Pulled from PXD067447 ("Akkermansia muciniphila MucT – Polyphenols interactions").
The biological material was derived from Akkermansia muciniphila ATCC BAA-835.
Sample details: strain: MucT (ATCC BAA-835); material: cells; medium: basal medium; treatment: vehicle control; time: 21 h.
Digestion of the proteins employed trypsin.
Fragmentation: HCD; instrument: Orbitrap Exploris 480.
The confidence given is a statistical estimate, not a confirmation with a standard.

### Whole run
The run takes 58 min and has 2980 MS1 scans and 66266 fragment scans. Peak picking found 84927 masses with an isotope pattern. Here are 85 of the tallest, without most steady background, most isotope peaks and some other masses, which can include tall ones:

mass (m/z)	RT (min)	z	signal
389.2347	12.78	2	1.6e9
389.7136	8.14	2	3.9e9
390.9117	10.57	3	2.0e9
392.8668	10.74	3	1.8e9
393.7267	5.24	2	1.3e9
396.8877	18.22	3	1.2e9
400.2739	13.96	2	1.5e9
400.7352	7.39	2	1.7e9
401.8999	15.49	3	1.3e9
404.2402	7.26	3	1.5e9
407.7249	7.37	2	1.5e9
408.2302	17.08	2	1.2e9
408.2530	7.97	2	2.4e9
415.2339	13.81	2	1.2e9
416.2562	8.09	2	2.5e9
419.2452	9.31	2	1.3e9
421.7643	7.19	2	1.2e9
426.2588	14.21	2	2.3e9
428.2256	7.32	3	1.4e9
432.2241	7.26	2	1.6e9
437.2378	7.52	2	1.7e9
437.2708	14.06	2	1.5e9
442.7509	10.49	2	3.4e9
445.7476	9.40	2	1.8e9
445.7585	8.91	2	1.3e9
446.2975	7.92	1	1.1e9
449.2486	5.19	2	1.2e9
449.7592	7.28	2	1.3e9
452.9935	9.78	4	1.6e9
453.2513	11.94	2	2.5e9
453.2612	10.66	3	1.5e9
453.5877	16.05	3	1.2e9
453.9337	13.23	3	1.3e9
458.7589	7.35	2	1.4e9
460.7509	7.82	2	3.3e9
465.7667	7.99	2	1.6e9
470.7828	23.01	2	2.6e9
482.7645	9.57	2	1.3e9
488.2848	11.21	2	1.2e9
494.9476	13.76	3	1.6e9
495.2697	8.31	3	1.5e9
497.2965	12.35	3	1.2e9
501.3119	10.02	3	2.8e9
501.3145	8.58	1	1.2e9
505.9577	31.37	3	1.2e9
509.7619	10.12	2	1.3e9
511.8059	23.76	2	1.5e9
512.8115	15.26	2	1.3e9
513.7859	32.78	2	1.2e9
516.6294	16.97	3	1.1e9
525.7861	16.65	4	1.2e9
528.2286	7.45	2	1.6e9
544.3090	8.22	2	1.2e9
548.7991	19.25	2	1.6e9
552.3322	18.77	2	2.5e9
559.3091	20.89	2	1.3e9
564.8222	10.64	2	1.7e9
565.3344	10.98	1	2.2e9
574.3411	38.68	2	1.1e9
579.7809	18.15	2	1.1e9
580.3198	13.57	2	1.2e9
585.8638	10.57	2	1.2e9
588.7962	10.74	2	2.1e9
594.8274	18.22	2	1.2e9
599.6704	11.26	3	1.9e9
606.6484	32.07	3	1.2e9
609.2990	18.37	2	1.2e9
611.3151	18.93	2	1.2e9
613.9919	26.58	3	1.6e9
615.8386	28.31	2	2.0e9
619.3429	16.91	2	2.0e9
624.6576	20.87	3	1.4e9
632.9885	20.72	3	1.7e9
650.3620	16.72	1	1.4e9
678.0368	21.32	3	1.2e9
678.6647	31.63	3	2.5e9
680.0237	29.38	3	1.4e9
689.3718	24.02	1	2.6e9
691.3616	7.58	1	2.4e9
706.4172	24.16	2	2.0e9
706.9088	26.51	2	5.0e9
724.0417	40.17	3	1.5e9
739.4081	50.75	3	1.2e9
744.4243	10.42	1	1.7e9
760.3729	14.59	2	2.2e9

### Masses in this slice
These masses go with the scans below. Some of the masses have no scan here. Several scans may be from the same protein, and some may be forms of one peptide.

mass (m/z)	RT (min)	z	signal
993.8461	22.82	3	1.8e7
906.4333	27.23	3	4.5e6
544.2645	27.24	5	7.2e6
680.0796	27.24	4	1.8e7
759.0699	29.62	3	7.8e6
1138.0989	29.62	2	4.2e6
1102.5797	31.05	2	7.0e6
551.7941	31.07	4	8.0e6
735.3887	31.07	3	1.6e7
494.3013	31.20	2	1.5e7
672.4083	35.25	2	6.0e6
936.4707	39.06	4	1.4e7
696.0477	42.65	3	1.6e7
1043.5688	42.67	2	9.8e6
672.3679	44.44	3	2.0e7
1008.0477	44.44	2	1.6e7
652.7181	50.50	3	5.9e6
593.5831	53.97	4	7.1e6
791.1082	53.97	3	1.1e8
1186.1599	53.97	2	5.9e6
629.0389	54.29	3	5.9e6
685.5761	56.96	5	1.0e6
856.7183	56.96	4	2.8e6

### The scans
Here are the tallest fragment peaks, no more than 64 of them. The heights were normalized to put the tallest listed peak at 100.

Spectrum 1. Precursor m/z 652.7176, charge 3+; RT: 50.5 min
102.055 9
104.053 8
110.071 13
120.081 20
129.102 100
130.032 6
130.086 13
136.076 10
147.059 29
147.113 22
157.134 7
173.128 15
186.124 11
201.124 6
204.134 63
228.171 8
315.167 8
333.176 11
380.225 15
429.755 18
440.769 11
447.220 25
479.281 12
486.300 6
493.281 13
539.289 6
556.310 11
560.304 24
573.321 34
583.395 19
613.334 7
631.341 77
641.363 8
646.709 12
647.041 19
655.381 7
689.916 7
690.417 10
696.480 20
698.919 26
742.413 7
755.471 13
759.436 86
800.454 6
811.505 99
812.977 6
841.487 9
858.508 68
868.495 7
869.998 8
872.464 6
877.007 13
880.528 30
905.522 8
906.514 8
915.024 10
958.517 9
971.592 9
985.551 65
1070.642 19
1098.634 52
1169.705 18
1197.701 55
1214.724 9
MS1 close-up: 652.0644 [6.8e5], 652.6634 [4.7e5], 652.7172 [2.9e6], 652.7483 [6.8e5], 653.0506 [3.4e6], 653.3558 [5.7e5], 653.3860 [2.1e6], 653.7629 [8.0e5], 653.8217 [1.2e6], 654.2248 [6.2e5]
What it could be:
#1 SIRLILDC[Propionamide]IVKAINEGK (confidence 90%)
Protein: Small ribosomal subunit protein uS2 (rpsB, B2UPX6)
Fragment matches: E immonium (102.055) | y1-H2O (129.102) | y1-NH3 (130.086) | y1 (147.113) | a2 (173.128) | y2-H2O (186.124) | b2 (201.124) | y2 (204.134) | internal-VK (228.171) | y3-H2O (315.167) | y3 (333.176) | y7++ (380.225) | y8++ (429.755) | y4 (447.220) | y9++ (486.300) | b8++ (493.281) | y5 (560.304) | y10++ (573.321) | b5 (583.395) | y6-H2O (613.334) | y6 (631.341) | prec-H2O+++ (646.709) | prec-NH3+++ (647.041) | b12-H2O++ (689.916) | b12-NH3++ (690.417) | b6 (696.480) | b12++ (698.919) | y7-NH3 (742.413) | b13++ (755.471) | y7 (759.436) | y14++ (800.454) | b7 (811.505) | y8-NH3 (841.487) | y8 (858.508) | b15-NH3++ (868.495) | y15-NH3++ (869.998) | b15++ (877.007) | b16++ (905.522) | y9 (971.592) | b8 (985.551) | a9 (1070.642) | b9 (1098.634) | a10 (1169.705) | b10 (1197.701)

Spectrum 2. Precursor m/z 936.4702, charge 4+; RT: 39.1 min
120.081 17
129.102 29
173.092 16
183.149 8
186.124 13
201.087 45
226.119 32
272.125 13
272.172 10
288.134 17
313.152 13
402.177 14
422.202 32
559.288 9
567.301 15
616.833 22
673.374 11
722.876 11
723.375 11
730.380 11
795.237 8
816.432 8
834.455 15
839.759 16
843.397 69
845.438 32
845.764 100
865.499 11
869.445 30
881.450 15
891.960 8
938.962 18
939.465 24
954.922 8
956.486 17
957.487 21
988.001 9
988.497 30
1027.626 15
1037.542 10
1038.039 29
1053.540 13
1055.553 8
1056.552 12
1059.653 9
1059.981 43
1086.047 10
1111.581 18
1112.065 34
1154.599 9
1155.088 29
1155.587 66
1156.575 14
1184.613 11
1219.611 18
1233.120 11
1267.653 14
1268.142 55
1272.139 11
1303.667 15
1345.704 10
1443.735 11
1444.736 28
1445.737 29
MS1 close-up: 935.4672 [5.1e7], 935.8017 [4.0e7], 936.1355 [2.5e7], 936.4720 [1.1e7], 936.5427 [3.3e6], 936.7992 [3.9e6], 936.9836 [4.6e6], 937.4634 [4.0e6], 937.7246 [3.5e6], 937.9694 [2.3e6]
What it could be:
#1 EAHRLNIPVCVLVDTNADPKEIDFPIPGNDDAVR (confidence 90%)
Protein: Small ribosomal subunit protein uS2 (rpsB, B2UPX6)
Fragment matches: F immonium (120.081) | a2 (173.092) | b2 (201.087) | y8++ (422.202) | b10++ (567.301) | b11++ (616.833) | b12++ (673.374) | internal-PKEIDF (730.380) | b7-H2O (816.432) | b7 (834.455) | y8 (843.397) | y16++ (891.960) | y9-NH3 (939.465) | y9 (956.486) | y9 iso1 (957.487) | y10 (1053.540) | b23++ (1272.139) | b24++ (1345.704)

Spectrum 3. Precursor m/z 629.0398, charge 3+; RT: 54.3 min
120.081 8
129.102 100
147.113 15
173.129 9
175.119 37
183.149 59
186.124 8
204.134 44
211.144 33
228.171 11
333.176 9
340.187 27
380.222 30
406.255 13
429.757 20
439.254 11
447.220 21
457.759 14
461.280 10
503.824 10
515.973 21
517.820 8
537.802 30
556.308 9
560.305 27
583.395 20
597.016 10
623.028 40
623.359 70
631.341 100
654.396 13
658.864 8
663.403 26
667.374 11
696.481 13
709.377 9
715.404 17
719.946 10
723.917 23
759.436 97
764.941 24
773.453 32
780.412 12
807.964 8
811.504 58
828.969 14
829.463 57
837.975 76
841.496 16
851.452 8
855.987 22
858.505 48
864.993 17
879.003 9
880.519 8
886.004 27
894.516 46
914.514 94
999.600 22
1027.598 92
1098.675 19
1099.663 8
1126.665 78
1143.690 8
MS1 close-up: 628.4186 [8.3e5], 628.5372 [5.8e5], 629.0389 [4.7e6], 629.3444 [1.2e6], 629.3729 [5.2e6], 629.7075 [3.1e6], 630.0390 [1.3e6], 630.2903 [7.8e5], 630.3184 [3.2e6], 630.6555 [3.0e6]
Against scan 1, the neutral mass is about 71.03 Da lighter. The peaks in common include that scan's y3, y4, y5, y6, y7, y7++, y8 and y8++. Shifted by that mass, divided by the ion's charge: that scan's b8 to 914.514, b8++ to 457.759, b9 to 1027.598, b10 to 1126.665, b12++ to 663.403.
What it could be:
#1 SIRLILDCIVKAINEGK (confidence 99%)
Protein: Small ribosomal subunit protein uS2 (rpsB, B2UPX6)
Fragment matches: y1-H2O (129.102) | y1 (147.113) | a2 (173.129) | y2-H2O (186.124) | y2 (204.134) | internal-VK (228.171) | y3 (333.176) | y7++ (380.222) | b7++ (406.255) | y8++ (429.757) | y4 (447.220) | b8++ (457.759) | y10++ (537.802) | y5 (560.305) | b5 (583.395) | prec-H2O+++ (623.028) | prec-NH3+++ (623.359) | y6 (631.341) | b12-H2O++ (654.396) | b12++ (663.403) | b6 (696.481) | b13++ (719.946) | y7 (759.436) | y14++ (764.941) | b7 (811.504) | b15++ (841.496) | y8 (858.505) | b8 (914.514) | a9 (999.600) | b9 (1027.598) | a10 (1098.675) | b10 (1126.665)

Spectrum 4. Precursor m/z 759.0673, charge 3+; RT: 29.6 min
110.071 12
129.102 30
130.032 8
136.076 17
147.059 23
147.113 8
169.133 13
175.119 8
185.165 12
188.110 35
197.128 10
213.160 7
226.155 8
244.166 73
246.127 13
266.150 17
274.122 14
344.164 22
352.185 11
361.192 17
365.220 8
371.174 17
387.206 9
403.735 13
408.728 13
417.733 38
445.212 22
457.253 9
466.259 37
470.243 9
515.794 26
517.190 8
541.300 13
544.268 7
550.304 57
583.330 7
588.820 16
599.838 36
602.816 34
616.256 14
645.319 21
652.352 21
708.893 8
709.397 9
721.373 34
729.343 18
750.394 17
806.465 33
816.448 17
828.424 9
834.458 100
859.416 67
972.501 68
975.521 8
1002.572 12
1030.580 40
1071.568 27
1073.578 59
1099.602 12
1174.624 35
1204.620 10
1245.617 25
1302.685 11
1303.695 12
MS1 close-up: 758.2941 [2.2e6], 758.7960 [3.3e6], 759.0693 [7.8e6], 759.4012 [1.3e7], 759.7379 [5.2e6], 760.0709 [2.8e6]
What it could be:
#1 EAHRLNIPVC[Propionamide]VLVDTNADPK (confidence 90%)
Protein: Small ribosomal subunit protein uS2 (rpsB, B2UPX6)
Fragment matches: H immonium (110.071) | y1-H2O (129.102) | y1 (147.113) | internal-PV-CO (169.133) | internal-VL-CO (185.165) | internal-PV (197.128) | internal-VL (213.160) | y2-H2O (226.155) | y2 (244.166) | internal-VC[Propionamide]-CO (246.127) | internal-VC[Propionamide] (274.122) | b6-H2O++ (352.185) | b6++ (361.192) | internal-PVC[Propionamide] (371.174) | internal-C[Propionamide]VL (387.206) | b7-H2O++ (408.728) | b7++ (417.733) | b8-H2O++ (457.253) | b8++ (466.259) | internal-PVC[Propionamide]V (470.243) | b9++ (515.794) | y5 (544.268) | internal-PVC[Propionamide]VL (583.330) | b10++ (602.816) | y6 (645.319) | b11++ (652.352) | b12++ (708.893) | b12++ iso1 (709.397) | b6 (721.373) | a7 (806.465) | b7-H2O (816.448) | b7 (834.458) | y8 (859.416) | y9 (972.501) | b9 (1030.580) | y10 (1071.568) | y19++ (1073.578) | b10 (1204.620) | y11 (1245.617) | b11 (1303.695)

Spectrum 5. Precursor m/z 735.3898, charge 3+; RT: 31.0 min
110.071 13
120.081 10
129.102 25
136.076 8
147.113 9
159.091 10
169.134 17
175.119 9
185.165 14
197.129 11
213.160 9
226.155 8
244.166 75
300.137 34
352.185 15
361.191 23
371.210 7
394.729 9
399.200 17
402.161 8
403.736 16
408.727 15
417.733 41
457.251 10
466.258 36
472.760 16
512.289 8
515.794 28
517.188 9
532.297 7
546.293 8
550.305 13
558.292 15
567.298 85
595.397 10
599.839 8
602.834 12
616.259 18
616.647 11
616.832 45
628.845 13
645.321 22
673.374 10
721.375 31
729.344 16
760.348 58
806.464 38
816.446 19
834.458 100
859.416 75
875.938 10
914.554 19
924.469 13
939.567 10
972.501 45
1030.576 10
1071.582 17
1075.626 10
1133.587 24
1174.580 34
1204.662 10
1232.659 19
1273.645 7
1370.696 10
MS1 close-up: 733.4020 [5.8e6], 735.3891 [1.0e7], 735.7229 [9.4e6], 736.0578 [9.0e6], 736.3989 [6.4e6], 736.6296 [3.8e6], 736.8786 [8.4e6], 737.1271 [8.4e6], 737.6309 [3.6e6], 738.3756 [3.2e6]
Compared with scan 4, this peptide measures about 71.03 Da lighter. Recurring here: scan 4's b8++, b9, b9++, y1, y2, y6, y8 and y9. Moved by the same mass, divided by the ion's charge: scan 4's b10 to 1133.587, b10++ to 567.298, b11 to 1232.659, b11++ to 616.832, b12++ to 673.374.
What it could be:
#1 EAHRLNIPVCVLVDTNADPK (confidence 99%)
Protein: Small ribosomal subunit protein uS2 (rpsB, B2UPX6)
Fragment matches: H immonium (110.071) | y1-H2O (129.102) | y1 (147.113) | internal-PV-CO (169.134) | internal-VL-CO (185.165) | internal-PV (197.129) | internal-VL (213.160) | y2-H2O (226.155) | y2 (244.166) | internal-PVC (300.137) | b6-H2O++ (352.185) | b6++ (361.191) | internal-DTNA (402.161) | b7-H2O++ (408.727) | b7++ (417.733) | b8-H2O++ (457.251) | b8++ (466.258) | internal-PVCVL (512.289) | b9++ (515.794) | b10-H2O++ (558.292) | b10++ (567.298) | b11++ (616.832) | y6 (645.321) | b12++ (673.374) | b6 (721.375) | y7 (760.348) | a7 (806.464) | b7-H2O (816.446) | b7 (834.458) | y8 (859.416) | y9 (972.501) | b9 (1030.576) | b10 (1133.587) | y11 (1174.580) | a11 (1204.662) | b11 (1232.659) | y12 (1273.645) | y13 (1370.696)

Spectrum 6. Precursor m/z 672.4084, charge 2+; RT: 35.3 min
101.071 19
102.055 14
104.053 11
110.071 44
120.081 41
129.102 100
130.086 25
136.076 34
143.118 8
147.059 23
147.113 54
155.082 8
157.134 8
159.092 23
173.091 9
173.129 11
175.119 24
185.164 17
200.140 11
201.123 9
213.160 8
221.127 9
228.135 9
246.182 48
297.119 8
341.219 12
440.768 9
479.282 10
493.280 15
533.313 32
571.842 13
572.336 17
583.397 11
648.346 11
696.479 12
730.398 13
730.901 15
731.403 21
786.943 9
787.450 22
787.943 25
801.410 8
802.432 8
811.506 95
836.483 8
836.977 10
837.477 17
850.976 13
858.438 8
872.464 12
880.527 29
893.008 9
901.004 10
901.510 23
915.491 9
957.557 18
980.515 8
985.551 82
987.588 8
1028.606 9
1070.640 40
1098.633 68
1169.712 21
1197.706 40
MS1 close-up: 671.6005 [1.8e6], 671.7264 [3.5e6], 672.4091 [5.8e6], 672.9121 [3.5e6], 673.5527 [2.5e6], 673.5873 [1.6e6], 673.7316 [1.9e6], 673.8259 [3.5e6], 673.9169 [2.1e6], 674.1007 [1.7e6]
Compared with scan 1, this peptide measures about 612.33 Da lighter. The peaks in common include scan 1's b5, b6, b7, b8, b8++, b9, b10 and y1. Moved by the same mass: that scan's y8 to 246.182 (y2 here).
What it could be:
#1 SIRLILDC[Propionamide]IVK (confidence 90%)
Protein: Small ribosomal subunit protein uS2 (rpsB, B2UPX6)
Fragment matches: y1-H2O (129.102) | y1-NH3 (130.086) | y1 (147.113) | a2 (173.129) | b2 (201.123) | y2 (246.182) | b8++ (493.280) | y4 (533.313) | b5 (583.397) | y5 (648.346) | b6 (696.479) | b7 (811.506) | a8 (957.557) | b8 (985.551) | y8 (987.588) | a9 (1070.640) | b9 (1098.633) | a10 (1169.712) | b10 (1197.706)

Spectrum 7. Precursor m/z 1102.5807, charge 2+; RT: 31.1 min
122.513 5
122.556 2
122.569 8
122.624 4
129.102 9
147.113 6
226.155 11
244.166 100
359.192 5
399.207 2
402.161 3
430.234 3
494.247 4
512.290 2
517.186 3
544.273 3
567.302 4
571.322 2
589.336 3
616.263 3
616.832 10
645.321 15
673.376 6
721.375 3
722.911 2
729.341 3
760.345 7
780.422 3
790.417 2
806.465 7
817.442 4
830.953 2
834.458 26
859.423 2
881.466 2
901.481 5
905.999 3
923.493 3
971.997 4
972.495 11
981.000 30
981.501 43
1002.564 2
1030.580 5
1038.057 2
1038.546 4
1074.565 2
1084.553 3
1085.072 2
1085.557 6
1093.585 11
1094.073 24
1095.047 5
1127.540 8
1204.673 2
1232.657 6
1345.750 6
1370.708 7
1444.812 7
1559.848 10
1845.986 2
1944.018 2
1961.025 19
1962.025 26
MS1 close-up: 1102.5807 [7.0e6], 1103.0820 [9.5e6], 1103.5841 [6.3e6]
The same neutral mass as scan 5, in a different charge state and at about the same time. The peaks in common include scan 5's b12++, y1, y2, y6, y7, y8, y9 and y13.
What it could be:
#1 EAHRLNIPVCVLVDTNADPK (confidence 99%)
Protein: Small ribosomal subunit protein uS2 (rpsB, B2UPX6)
Fragment matches: y1-H2O (129.102) | y1 (147.113) | y2-H2O (226.155) | y2 (244.166) | y3 (359.192) | internal-PVCV (399.207) | internal-DTNA (402.161) | y4 (430.234) | b4 (494.247) | internal-PVCVL (512.290) | y5 (544.273) | b10++ (567.302) | b11++ (616.832) | y6 (645.321) | b12++ (673.376) | b6 (721.375) | b13++ (722.911) | y7 (760.345) | b14++ (780.422) | y15-H2O++ (790.417) | a7 (806.465) | b7-NH3 (817.442) | b15++ (830.953) | b7 (834.458) | y8 (859.423) | b17++ (923.493) | b18-H2O++ (971.997) | y9 (972.495) | b18++ (981.000) | b18++ iso1 (981.501) | b9 (1030.580) | y19++ (1038.057) | prec-H2O++ (1093.585) | prec-NH3++ (1094.073) | b11 (1232.657) | b12 (1345.750) | y13 (1370.708) | b13 (1444.812) | b14 (1559.848) | b17 (1845.986)

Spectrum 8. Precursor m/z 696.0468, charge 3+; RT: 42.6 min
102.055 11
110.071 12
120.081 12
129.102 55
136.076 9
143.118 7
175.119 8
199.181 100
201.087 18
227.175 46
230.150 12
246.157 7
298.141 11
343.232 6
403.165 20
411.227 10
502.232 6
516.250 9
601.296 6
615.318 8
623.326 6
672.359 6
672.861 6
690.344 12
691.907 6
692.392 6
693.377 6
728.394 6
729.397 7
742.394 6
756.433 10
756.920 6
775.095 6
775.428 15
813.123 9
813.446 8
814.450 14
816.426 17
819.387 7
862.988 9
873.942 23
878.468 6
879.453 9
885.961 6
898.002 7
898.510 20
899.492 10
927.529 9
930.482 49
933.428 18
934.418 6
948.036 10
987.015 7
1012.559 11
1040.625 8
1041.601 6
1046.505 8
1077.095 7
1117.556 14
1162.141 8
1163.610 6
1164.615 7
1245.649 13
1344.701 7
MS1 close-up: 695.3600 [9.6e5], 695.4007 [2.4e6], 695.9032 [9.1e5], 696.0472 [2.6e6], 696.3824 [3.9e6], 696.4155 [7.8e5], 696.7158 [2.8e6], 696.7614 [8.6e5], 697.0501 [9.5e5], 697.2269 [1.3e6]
What it could be:
#1 LILDC[Propionamide]IVKAINEGKGASAEA (confidence 90%)
Protein: Small ribosomal subunit protein uS2 (rpsB, B2UPX6)
Fragment matches: E immonium (102.055) | a2 (199.181) | y2-H2O (201.087) | b2 (227.175) | internal-LDC[Propionamide] (403.165) | internal-DC[Propionamide]IV (502.232) | internal-ILDC[Propionamide] (516.250) | y7-H2O (615.318) | y13++ (623.326) | y14++ (672.861) | y8 (690.344) | y15++ (729.397) | y16++ (816.426) | y9 (819.387) | y17++ (873.942) | y18++ (930.482) | y10 (933.428) | y19++ (987.015) | b9 (1040.625) | y11 (1046.505) | y12 (1117.556) | y13 (1245.649) | y14 (1344.701)

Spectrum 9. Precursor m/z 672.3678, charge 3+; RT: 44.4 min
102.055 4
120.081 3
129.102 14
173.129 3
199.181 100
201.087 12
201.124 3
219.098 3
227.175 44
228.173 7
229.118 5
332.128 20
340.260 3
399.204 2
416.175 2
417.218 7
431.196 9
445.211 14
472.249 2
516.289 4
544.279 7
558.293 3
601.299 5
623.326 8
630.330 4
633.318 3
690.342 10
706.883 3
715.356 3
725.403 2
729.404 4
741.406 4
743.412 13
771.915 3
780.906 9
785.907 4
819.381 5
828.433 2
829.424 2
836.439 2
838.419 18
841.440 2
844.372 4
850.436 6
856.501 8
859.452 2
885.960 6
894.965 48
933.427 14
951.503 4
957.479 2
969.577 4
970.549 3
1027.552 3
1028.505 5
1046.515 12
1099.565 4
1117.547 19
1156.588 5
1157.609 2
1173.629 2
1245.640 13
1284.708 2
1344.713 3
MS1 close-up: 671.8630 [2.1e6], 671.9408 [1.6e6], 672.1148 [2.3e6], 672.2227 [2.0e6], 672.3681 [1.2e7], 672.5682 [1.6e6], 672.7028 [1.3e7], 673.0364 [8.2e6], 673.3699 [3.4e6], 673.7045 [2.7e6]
Compared with scan 8, this peptide measures about 71.04 Da lighter. The peaks in common include scan 8's y9, y10, y11, y12, y13, y13++, y14 and y15++. Moved by the same mass, divided by the ion's charge: scan 8's b9 to 969.577, y16++ to 780.906, y17++ to 838.419, y18++ to 894.965, y19++ to 951.503.
What it could be:
#1 LILDCIVKAINEGKGASAEA (confidence 99%)
Protein: Small ribosomal subunit protein uS2 (rpsB, B2UPX6)
Fragment matches: E immonium (102.055) | a2 (199.181) | y2-H2O (201.087) | internal-LD-CO (201.124) | y2 (219.098) | b2 (227.175) | internal-LD (229.118) | internal-LDC (332.128) | b3 (340.260) | internal-DCIV (431.196) | internal-ILDC (445.211) | b5 (558.293) | y13++ (623.326) | y7 (633.318) | y8 (690.342) | y15++ (729.404) | y16++ (780.906) | y9 (819.381) | y17-H2O++ (829.424) | y17++ (838.419) | y18-H2O++ (885.960) | y18++ (894.965) | y10 (933.427) | y19++ (951.503) | b9 (969.577) | y11-H2O (1028.505) | y11 (1046.515) | y12 (1117.547) | y13 (1245.640) | y14 (1344.713)

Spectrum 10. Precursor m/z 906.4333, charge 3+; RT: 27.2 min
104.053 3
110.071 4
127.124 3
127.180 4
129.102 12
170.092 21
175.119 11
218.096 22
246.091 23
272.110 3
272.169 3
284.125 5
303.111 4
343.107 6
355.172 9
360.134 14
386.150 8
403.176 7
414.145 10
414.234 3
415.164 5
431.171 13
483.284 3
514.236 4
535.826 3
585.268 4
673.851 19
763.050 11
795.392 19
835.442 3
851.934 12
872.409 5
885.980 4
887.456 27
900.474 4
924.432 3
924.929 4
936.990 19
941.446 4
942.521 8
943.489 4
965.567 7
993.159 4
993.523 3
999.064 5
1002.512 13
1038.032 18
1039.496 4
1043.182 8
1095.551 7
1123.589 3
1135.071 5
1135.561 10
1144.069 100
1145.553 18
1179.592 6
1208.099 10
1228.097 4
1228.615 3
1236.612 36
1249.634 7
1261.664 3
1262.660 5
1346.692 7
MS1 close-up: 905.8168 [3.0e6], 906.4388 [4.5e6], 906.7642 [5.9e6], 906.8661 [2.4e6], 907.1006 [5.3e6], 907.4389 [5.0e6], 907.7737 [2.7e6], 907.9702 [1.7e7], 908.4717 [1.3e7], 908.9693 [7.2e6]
What it could be:
#1 NMGGAPDAMVAIGADHEDIAIREAHR (confidence 99%)
Protein: Small ribosomal subunit protein uS2 (rpsB, B2UPX6)
Fragment matches: M immonium (104.053) | H immonium (110.071) | y1 (175.119) | a2 (218.096) | b2 (246.091) | internal-APD (284.125) | b3 (303.111) | b4-NH3 (343.107) | b4 (360.134) | a5 (403.176) | b5-NH3 (414.145) | internal-PDAM (415.164) | b5 (431.171) | y8++ (483.284) | internal-PDAMV (514.236) | internal-PDAMVA (585.268) | y11++ (673.851) | y14++ (795.392) | y15++ (851.934) | y16++ (887.456) | y17++ (936.990) | y8 (965.567) | y18++ (1002.512) | y19++ (1038.032) | y20++ (1095.551) | y21-H2O++ (1135.071) | y21-NH3++ (1135.561) | y21++ (1144.069) | y22++ (1179.592) | y23++ (1208.099) | y24-NH3++ (1228.097) | y24++ (1236.612) | y11 (1346.692)

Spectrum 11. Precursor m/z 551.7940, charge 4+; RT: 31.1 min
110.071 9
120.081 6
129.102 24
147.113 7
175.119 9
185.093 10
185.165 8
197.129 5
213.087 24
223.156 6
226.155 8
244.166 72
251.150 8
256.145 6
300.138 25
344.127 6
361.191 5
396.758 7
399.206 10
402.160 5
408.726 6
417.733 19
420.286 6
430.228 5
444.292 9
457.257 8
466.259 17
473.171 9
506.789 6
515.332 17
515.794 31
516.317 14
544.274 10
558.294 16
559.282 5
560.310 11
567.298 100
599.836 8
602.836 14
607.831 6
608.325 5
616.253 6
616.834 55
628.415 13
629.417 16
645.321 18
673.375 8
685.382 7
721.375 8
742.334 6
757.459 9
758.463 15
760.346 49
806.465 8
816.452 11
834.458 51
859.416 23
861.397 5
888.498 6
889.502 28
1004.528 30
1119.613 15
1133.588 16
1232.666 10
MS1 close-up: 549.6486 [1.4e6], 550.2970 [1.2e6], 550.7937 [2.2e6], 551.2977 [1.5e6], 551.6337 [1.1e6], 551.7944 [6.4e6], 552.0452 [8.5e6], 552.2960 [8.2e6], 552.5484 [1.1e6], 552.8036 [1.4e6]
The same neutral mass as scan 7, in a different charge state and at about the same time. The peaks in common include that scan's b12++, y1, y2, y4, y5, y6, y7 and y8.
What it could be:
#1 EAHRLNIPVCVLVDTNADPK (confidence 99%)
Protein: Small ribosomal subunit protein uS2 (rpsB, B2UPX6)
Fragment matches: H immonium (110.071) | y1-H2O (129.102) | y1 (147.113) | internal-DP-CO (185.093) | internal-PV (197.129) | internal-DP (213.087) | y2-H2O (226.155) | y2 (244.166) | internal-PVC (300.138) | b6++ (361.191) | internal-PVCV (399.206) | internal-DTNA (402.160) | b7-H2O++ (408.726) | b7++ (417.733) | y4 (430.228) | b8-H2O++ (457.257) | b8++ (466.259) | b9-H2O++ (506.789) | b9++ (515.794) | y5 (544.274) | b10-H2O++ (558.294) | b10++ (567.298) | b11-H2O++ (607.831) | b11-NH3++ (608.325) | b11++ (616.834) | y6 (645.321) | b12++ (673.375) | b6 (721.375) | y7-H2O (742.334) | y7 (760.346) | a7 (806.465) | b7-H2O (816.452) | b7 (834.458) | y8 (859.416) | b10 (1133.588) | b11 (1232.666)

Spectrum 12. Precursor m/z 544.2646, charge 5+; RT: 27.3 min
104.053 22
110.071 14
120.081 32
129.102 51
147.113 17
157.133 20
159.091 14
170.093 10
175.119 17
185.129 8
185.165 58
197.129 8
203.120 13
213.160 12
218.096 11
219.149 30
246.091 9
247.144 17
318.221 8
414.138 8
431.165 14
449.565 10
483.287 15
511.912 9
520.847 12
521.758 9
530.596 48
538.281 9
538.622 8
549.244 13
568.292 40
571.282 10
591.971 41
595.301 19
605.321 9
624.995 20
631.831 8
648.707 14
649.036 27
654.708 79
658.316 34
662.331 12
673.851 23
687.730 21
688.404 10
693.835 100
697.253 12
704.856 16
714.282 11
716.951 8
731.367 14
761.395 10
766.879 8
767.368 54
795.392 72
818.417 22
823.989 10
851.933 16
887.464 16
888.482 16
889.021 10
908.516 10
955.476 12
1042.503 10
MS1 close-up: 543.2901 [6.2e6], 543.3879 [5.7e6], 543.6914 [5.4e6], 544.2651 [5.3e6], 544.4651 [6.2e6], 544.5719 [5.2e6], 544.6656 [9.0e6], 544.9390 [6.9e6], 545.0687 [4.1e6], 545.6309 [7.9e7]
Same neutral mass as scan 10, at another charge and at about the same time. Recurring here: scan 10's b2, b5, y1, y8++, y11++, y14++, y15++ and y16++.
What it could be:
#1 NMGGAPDAMVAIGADHEDIAIREAHR (confidence 99%)
Protein: Small ribosomal subunit protein uS2 (rpsB, B2UPX6)
Fragment matches: M immonium (104.053) | H immonium (110.071) | y1 (175.119) | a2 (218.096) | b2 (246.091) | b5-NH3 (414.138) | b5 (431.165) | y11+++ (449.565) | y8++ (483.287) | y14+++ (530.596) | y15+++ (568.292) | y16+++ (591.971) | y10++ (605.321) | y17+++ (624.995) | y11++ (673.851) | b8-NH3 (697.253) | b8 (714.282) | y12++ (731.367) | y13++ (766.879) | y14++ (795.392) | y15++ (851.933) | y16++ (887.464)

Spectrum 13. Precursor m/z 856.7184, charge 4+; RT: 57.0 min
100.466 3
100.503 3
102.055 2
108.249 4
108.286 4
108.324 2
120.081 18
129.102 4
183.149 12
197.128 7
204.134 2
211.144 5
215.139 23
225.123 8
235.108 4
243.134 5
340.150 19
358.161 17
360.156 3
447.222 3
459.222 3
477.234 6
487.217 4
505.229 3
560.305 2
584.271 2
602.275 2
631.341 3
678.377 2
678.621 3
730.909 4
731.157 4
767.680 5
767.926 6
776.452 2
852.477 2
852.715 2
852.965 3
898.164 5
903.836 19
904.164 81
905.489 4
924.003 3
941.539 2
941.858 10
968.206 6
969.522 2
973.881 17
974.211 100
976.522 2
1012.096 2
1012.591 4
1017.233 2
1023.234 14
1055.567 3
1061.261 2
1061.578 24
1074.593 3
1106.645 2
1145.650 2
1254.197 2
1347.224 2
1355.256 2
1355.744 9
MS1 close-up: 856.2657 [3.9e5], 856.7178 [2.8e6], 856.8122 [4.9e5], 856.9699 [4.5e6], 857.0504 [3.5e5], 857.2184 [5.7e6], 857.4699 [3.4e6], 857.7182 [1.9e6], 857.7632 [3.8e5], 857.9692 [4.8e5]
Relative to scan 3, the neutral mass is about 1538.75 Da heavier. The peaks in common include scan 3's y2, y4, y5 and y6.
What it could be:
#1 EIDFPIPGNDDAVRSIRLILDCIVKAINEGK (confidence 90%)
Protein: Small ribosomal subunit protein uS2 (rpsB, B2UPX6)
Fragment matches: a1 (102.055) | F immonium (120.081) | y1-H2O (129.102) | y2 (204.134) | a2 (215.139) | b2-H2O (225.123) | b2 (243.134) | b3-H2O (340.150) | b3 (358.161) | internal-DFP (360.156) | y4 (447.222) | a4 (477.234) | b4-H2O (487.217) | b4 (505.229) | y5 (560.305) | b5-H2O (584.271) | b5 (602.275) | y6 (631.341) | y23+++ (852.477) | y25+++ (903.836) | y26+++ (941.539) | y27+++ (973.881) | y18-H2O++ (1012.096) | y18-NH3++ (1012.591) | b19++ (1061.578) | y10 (1074.593) | y25++ (1355.256)

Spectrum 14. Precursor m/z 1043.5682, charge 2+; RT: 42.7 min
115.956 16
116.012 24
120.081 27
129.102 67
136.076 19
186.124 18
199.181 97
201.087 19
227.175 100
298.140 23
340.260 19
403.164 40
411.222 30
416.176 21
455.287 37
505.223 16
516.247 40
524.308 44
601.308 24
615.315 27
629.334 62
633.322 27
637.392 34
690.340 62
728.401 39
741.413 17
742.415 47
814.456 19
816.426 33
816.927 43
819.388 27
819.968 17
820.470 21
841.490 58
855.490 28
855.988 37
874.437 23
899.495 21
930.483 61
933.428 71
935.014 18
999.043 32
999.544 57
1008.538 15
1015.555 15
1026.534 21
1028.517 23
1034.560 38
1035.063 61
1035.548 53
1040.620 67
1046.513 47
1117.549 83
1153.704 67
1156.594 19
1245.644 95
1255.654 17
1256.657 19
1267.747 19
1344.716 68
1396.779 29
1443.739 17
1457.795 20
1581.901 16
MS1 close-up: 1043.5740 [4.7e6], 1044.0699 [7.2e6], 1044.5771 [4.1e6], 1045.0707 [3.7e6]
Same neutral mass as scan 8, in a different charge state and at about the same time. Shared peaks include scan 8's y9, y10, y11, y12, y13, y14, y16++ and y18++.
What it could be:
#1 LILDC[Propionamide]IVKAINEGKGASAEA (confidence 90%)
Protein: Small ribosomal subunit protein uS2 (rpsB, B2UPX6)
Fragment matches: internal-GK (186.124) | a2 (199.181) | y2-H2O (201.087) | b2 (227.175) | b3 (340.260) | internal-LDC[Propionamide] (403.164) | b4 (455.287) | y6 (505.223) | internal-ILDC[Propionamide] (516.247) | y7-H2O (615.315) | b5 (629.334) | y7 (633.322) | y8 (690.340) | b6 (742.415) | y16++ (816.426) | y16++ iso1 (816.927) | y9 (819.388) | b15++ (819.968) | b15++ iso1 (820.470) | b7 (841.490) | b16++ (855.490) | b16++ iso1 (855.988) | y18++ (930.483) | y10 (933.428) | b19++ (999.043) | b19++ iso1 (999.544) | prec-H2O++ (1034.560) | prec-H2O++ iso1 (1035.063) | b9 (1040.620) | y11 (1046.513) | y12 (1117.549) | b10 (1153.704) | y13 (1245.644) | b11 (1267.747) | y14 (1344.716) | b12 (1396.779) | y15 (1457.795) | b14 (1581.901)

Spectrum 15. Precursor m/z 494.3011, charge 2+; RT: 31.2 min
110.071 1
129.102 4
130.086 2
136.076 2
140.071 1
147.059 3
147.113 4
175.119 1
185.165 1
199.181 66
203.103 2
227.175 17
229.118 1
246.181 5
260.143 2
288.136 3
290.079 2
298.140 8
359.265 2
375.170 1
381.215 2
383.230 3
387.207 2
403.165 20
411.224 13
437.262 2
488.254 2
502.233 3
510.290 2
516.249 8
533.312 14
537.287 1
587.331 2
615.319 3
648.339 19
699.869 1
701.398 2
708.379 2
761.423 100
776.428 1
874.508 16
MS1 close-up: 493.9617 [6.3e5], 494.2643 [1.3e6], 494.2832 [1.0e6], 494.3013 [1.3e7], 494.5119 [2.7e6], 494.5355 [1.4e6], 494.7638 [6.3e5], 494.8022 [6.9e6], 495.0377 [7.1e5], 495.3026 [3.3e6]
Relative to scan 6, the neutral mass is about 356.21 Da lighter. Recurring here: scan 6's y1, y2, y4 and y5. Shifted by that mass: scan 6's b5 to 227.175 (b2 here).
What it could be:
#1 LILDC[Propionamide]IVK (confidence 90%)
Protein: Small ribosomal subunit protein uS2 (rpsB, B2UPX6)
Fragment matches: y1-H2O (129.102) | y1-NH3 (130.086) | y1 (147.113) | a2 (199.181) | b2 (227.175) | internal-LD (229.118) | y2 (246.181) | internal-C[Propionamide]I-CO (260.143) | internal-C[Propionamide]I (288.136) | internal-DC[Propionamide] (290.079) | y3 (359.265) | y6++ (381.215) | internal-C[Propionamide]IV (387.207) | internal-LDC[Propionamide] (403.165) | internal-DC[Propionamide]IV (502.233) | internal-ILDC[Propionamide] (516.249) | y4 (533.312) | y5 (648.339) | y6 (761.423) | y7 (874.508)

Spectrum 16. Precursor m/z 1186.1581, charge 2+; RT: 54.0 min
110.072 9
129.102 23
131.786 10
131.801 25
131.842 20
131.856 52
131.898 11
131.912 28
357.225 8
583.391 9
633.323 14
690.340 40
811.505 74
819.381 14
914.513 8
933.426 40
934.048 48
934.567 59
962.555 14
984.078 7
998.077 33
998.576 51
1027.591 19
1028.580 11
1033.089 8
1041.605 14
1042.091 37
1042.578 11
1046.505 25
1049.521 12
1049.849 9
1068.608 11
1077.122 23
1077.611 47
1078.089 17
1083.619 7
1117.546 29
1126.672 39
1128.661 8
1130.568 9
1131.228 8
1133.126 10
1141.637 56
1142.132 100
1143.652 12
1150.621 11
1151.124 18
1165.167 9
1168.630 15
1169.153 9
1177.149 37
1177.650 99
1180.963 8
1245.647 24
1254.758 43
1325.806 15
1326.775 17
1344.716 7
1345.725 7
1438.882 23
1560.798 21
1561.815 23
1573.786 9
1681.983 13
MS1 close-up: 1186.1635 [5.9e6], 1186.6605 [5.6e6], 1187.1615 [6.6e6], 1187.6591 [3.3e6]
Relative to scan 9, this peptide measures about 356.22 Da heavier. Recurring here: scan 9's y7, y8, y9, y10, y11, y12, y13 and y14. Moved by the same mass: that scan's b2 to 583.391 (b5 here), b5 to 914.513 (b8 here), b9 to 1325.806 (b12 here).
What it could be:
#1 SIRLILDCIVKAINEGKGASAEA (confidence 99%)
Protein: Small ribosomal subunit protein uS2 (rpsB, B2UPX6)
Fragment matches: b3 (357.225) | b5 (583.391) | y7 (633.323) | y8 (690.340) | b7 (811.505) | y9 (819.381) | b8 (914.513) | y10 (933.426) | b17++ (934.048) | b18++ (962.555) | b19++ (998.077) | b19++ iso1 (998.576) | b9 (1027.591) | b20-NH3++ (1033.089) | b20++ (1041.605) | y11 (1046.505) | b21-NH3++ (1068.608) | b21++ (1077.122) | y12 (1117.546) | b10 (1126.672) | b22-NH3++ (1133.126) | b22++ (1141.637) | b22++ iso1 (1142.132) | prec-H2O++ (1177.149) | prec-NH3++ (1177.650) | y13 (1245.647) | b11 (1254.758) | b12 (1325.806) | y14 (1344.716) | y14 iso1 (1345.725) | b13 (1438.882) | y16 (1560.798) | b15 (1681.983)

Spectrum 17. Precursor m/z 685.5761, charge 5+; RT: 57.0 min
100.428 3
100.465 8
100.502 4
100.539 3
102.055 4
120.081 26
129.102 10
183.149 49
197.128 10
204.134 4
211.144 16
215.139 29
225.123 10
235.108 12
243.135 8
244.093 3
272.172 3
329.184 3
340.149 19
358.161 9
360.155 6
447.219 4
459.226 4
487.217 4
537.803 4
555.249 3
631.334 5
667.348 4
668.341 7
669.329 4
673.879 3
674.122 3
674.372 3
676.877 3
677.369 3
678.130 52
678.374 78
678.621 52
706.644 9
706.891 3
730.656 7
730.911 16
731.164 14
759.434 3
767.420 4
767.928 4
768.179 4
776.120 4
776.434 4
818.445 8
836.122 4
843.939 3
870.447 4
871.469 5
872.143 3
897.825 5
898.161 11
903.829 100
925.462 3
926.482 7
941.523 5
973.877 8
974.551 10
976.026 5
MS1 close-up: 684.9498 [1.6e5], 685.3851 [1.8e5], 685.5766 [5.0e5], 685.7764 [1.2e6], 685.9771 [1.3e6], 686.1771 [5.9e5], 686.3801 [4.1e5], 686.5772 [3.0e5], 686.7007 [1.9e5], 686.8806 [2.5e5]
Same neutral mass as scan 13, in a different charge state and at about the same time. Recurring here: scan 13's b2, b3, y2, y4, y6, y25+++, y26+++ and y27+++.
What it could be:
#1 EIDFPIPGNDDAVRSIRLILDCIVKAINEGK (confidence 90%)
Protein: Small ribosomal subunit protein uS2 (rpsB, B2UPX6)
Fragment matches: a1 (102.055) | F immonium (120.081) | y1-H2O (129.102) | y2 (204.134) | a2 (215.139) | b2-H2O (225.123) | b2 (243.135) | b3-H2O (340.149) | b3 (358.161) | internal-DFP (360.155) | y4 (447.219) | b4-H2O (487.217) | y10++ (537.803) | y6 (631.334) | y7 (759.434) | y21+++ (776.120) | b16++ (870.447) | y24+++ (871.469) | y25+++ (903.829) | y26+++ (941.523) | y27+++ (973.877)

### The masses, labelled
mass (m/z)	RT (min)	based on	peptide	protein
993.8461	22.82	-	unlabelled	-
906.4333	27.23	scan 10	NMGGAPDAMVAIGADHEDIAIREAHR	rpsB
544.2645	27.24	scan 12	NMGGAPDAMVAIGADHEDIAIREAHR	rpsB
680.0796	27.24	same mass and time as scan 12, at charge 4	NMGGAPDAMVAIGADHEDIAIREAHR	rpsB
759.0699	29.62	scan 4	EAHRLNIPVC[Propionamide]VLVDTNADPK	rpsB
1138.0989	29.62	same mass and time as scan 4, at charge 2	EAHRLNIPVC[Propionamide]VLVDTNADPK	rpsB
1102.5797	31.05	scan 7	EAHRLNIPVCVLVDTNADPK	rpsB
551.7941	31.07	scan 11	EAHRLNIPVCVLVDTNADPK	rpsB
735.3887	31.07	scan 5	EAHRLNIPVCVLVDTNADPK	rpsB
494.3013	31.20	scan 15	LILDC[Propionamide]IVK	rpsB
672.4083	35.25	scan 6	SIRLILDC[Propionamide]IVK	rpsB
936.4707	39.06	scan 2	EAHRLNIPVCVLVDTNADPKEIDFPIPGNDDAVR	rpsB
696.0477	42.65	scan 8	LILDC[Propionamide]IVKAINEGKGASAEA	rpsB
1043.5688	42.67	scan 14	LILDC[Propionamide]IVKAINEGKGASAEA	rpsB
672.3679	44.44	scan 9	LILDCIVKAINEGKGASAEA	rpsB
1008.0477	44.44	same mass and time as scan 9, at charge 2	LILDCIVKAINEGKGASAEA	rpsB
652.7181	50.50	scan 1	SIRLILDC[Propionamide]IVKAINEGK	rpsB
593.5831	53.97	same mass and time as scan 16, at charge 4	SIRLILDCIVKAINEGKGASAEA	rpsB
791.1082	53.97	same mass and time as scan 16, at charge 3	SIRLILDCIVKAINEGKGASAEA	rpsB
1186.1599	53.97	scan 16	SIRLILDCIVKAINEGKGASAEA	rpsB
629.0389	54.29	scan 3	SIRLILDCIVKAINEGK	rpsB
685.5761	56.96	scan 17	EIDFPIPGNDDAVRSIRLILDCIVKAINEGK	rpsB
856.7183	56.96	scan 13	EIDFPIPGNDDAVRSIRLILDCIVKAINEGK	rpsB

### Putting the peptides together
- Scans 1, 2, 3, 4, 5, 6, 7, 8, 9, 10, 11, 12, 13, 14, 15, 16 and 17: 9 peptides of Small ribosomal subunit protein uS2 (rpsB, B2UPX6). These scans cover residues 153-231 of its 231 residues.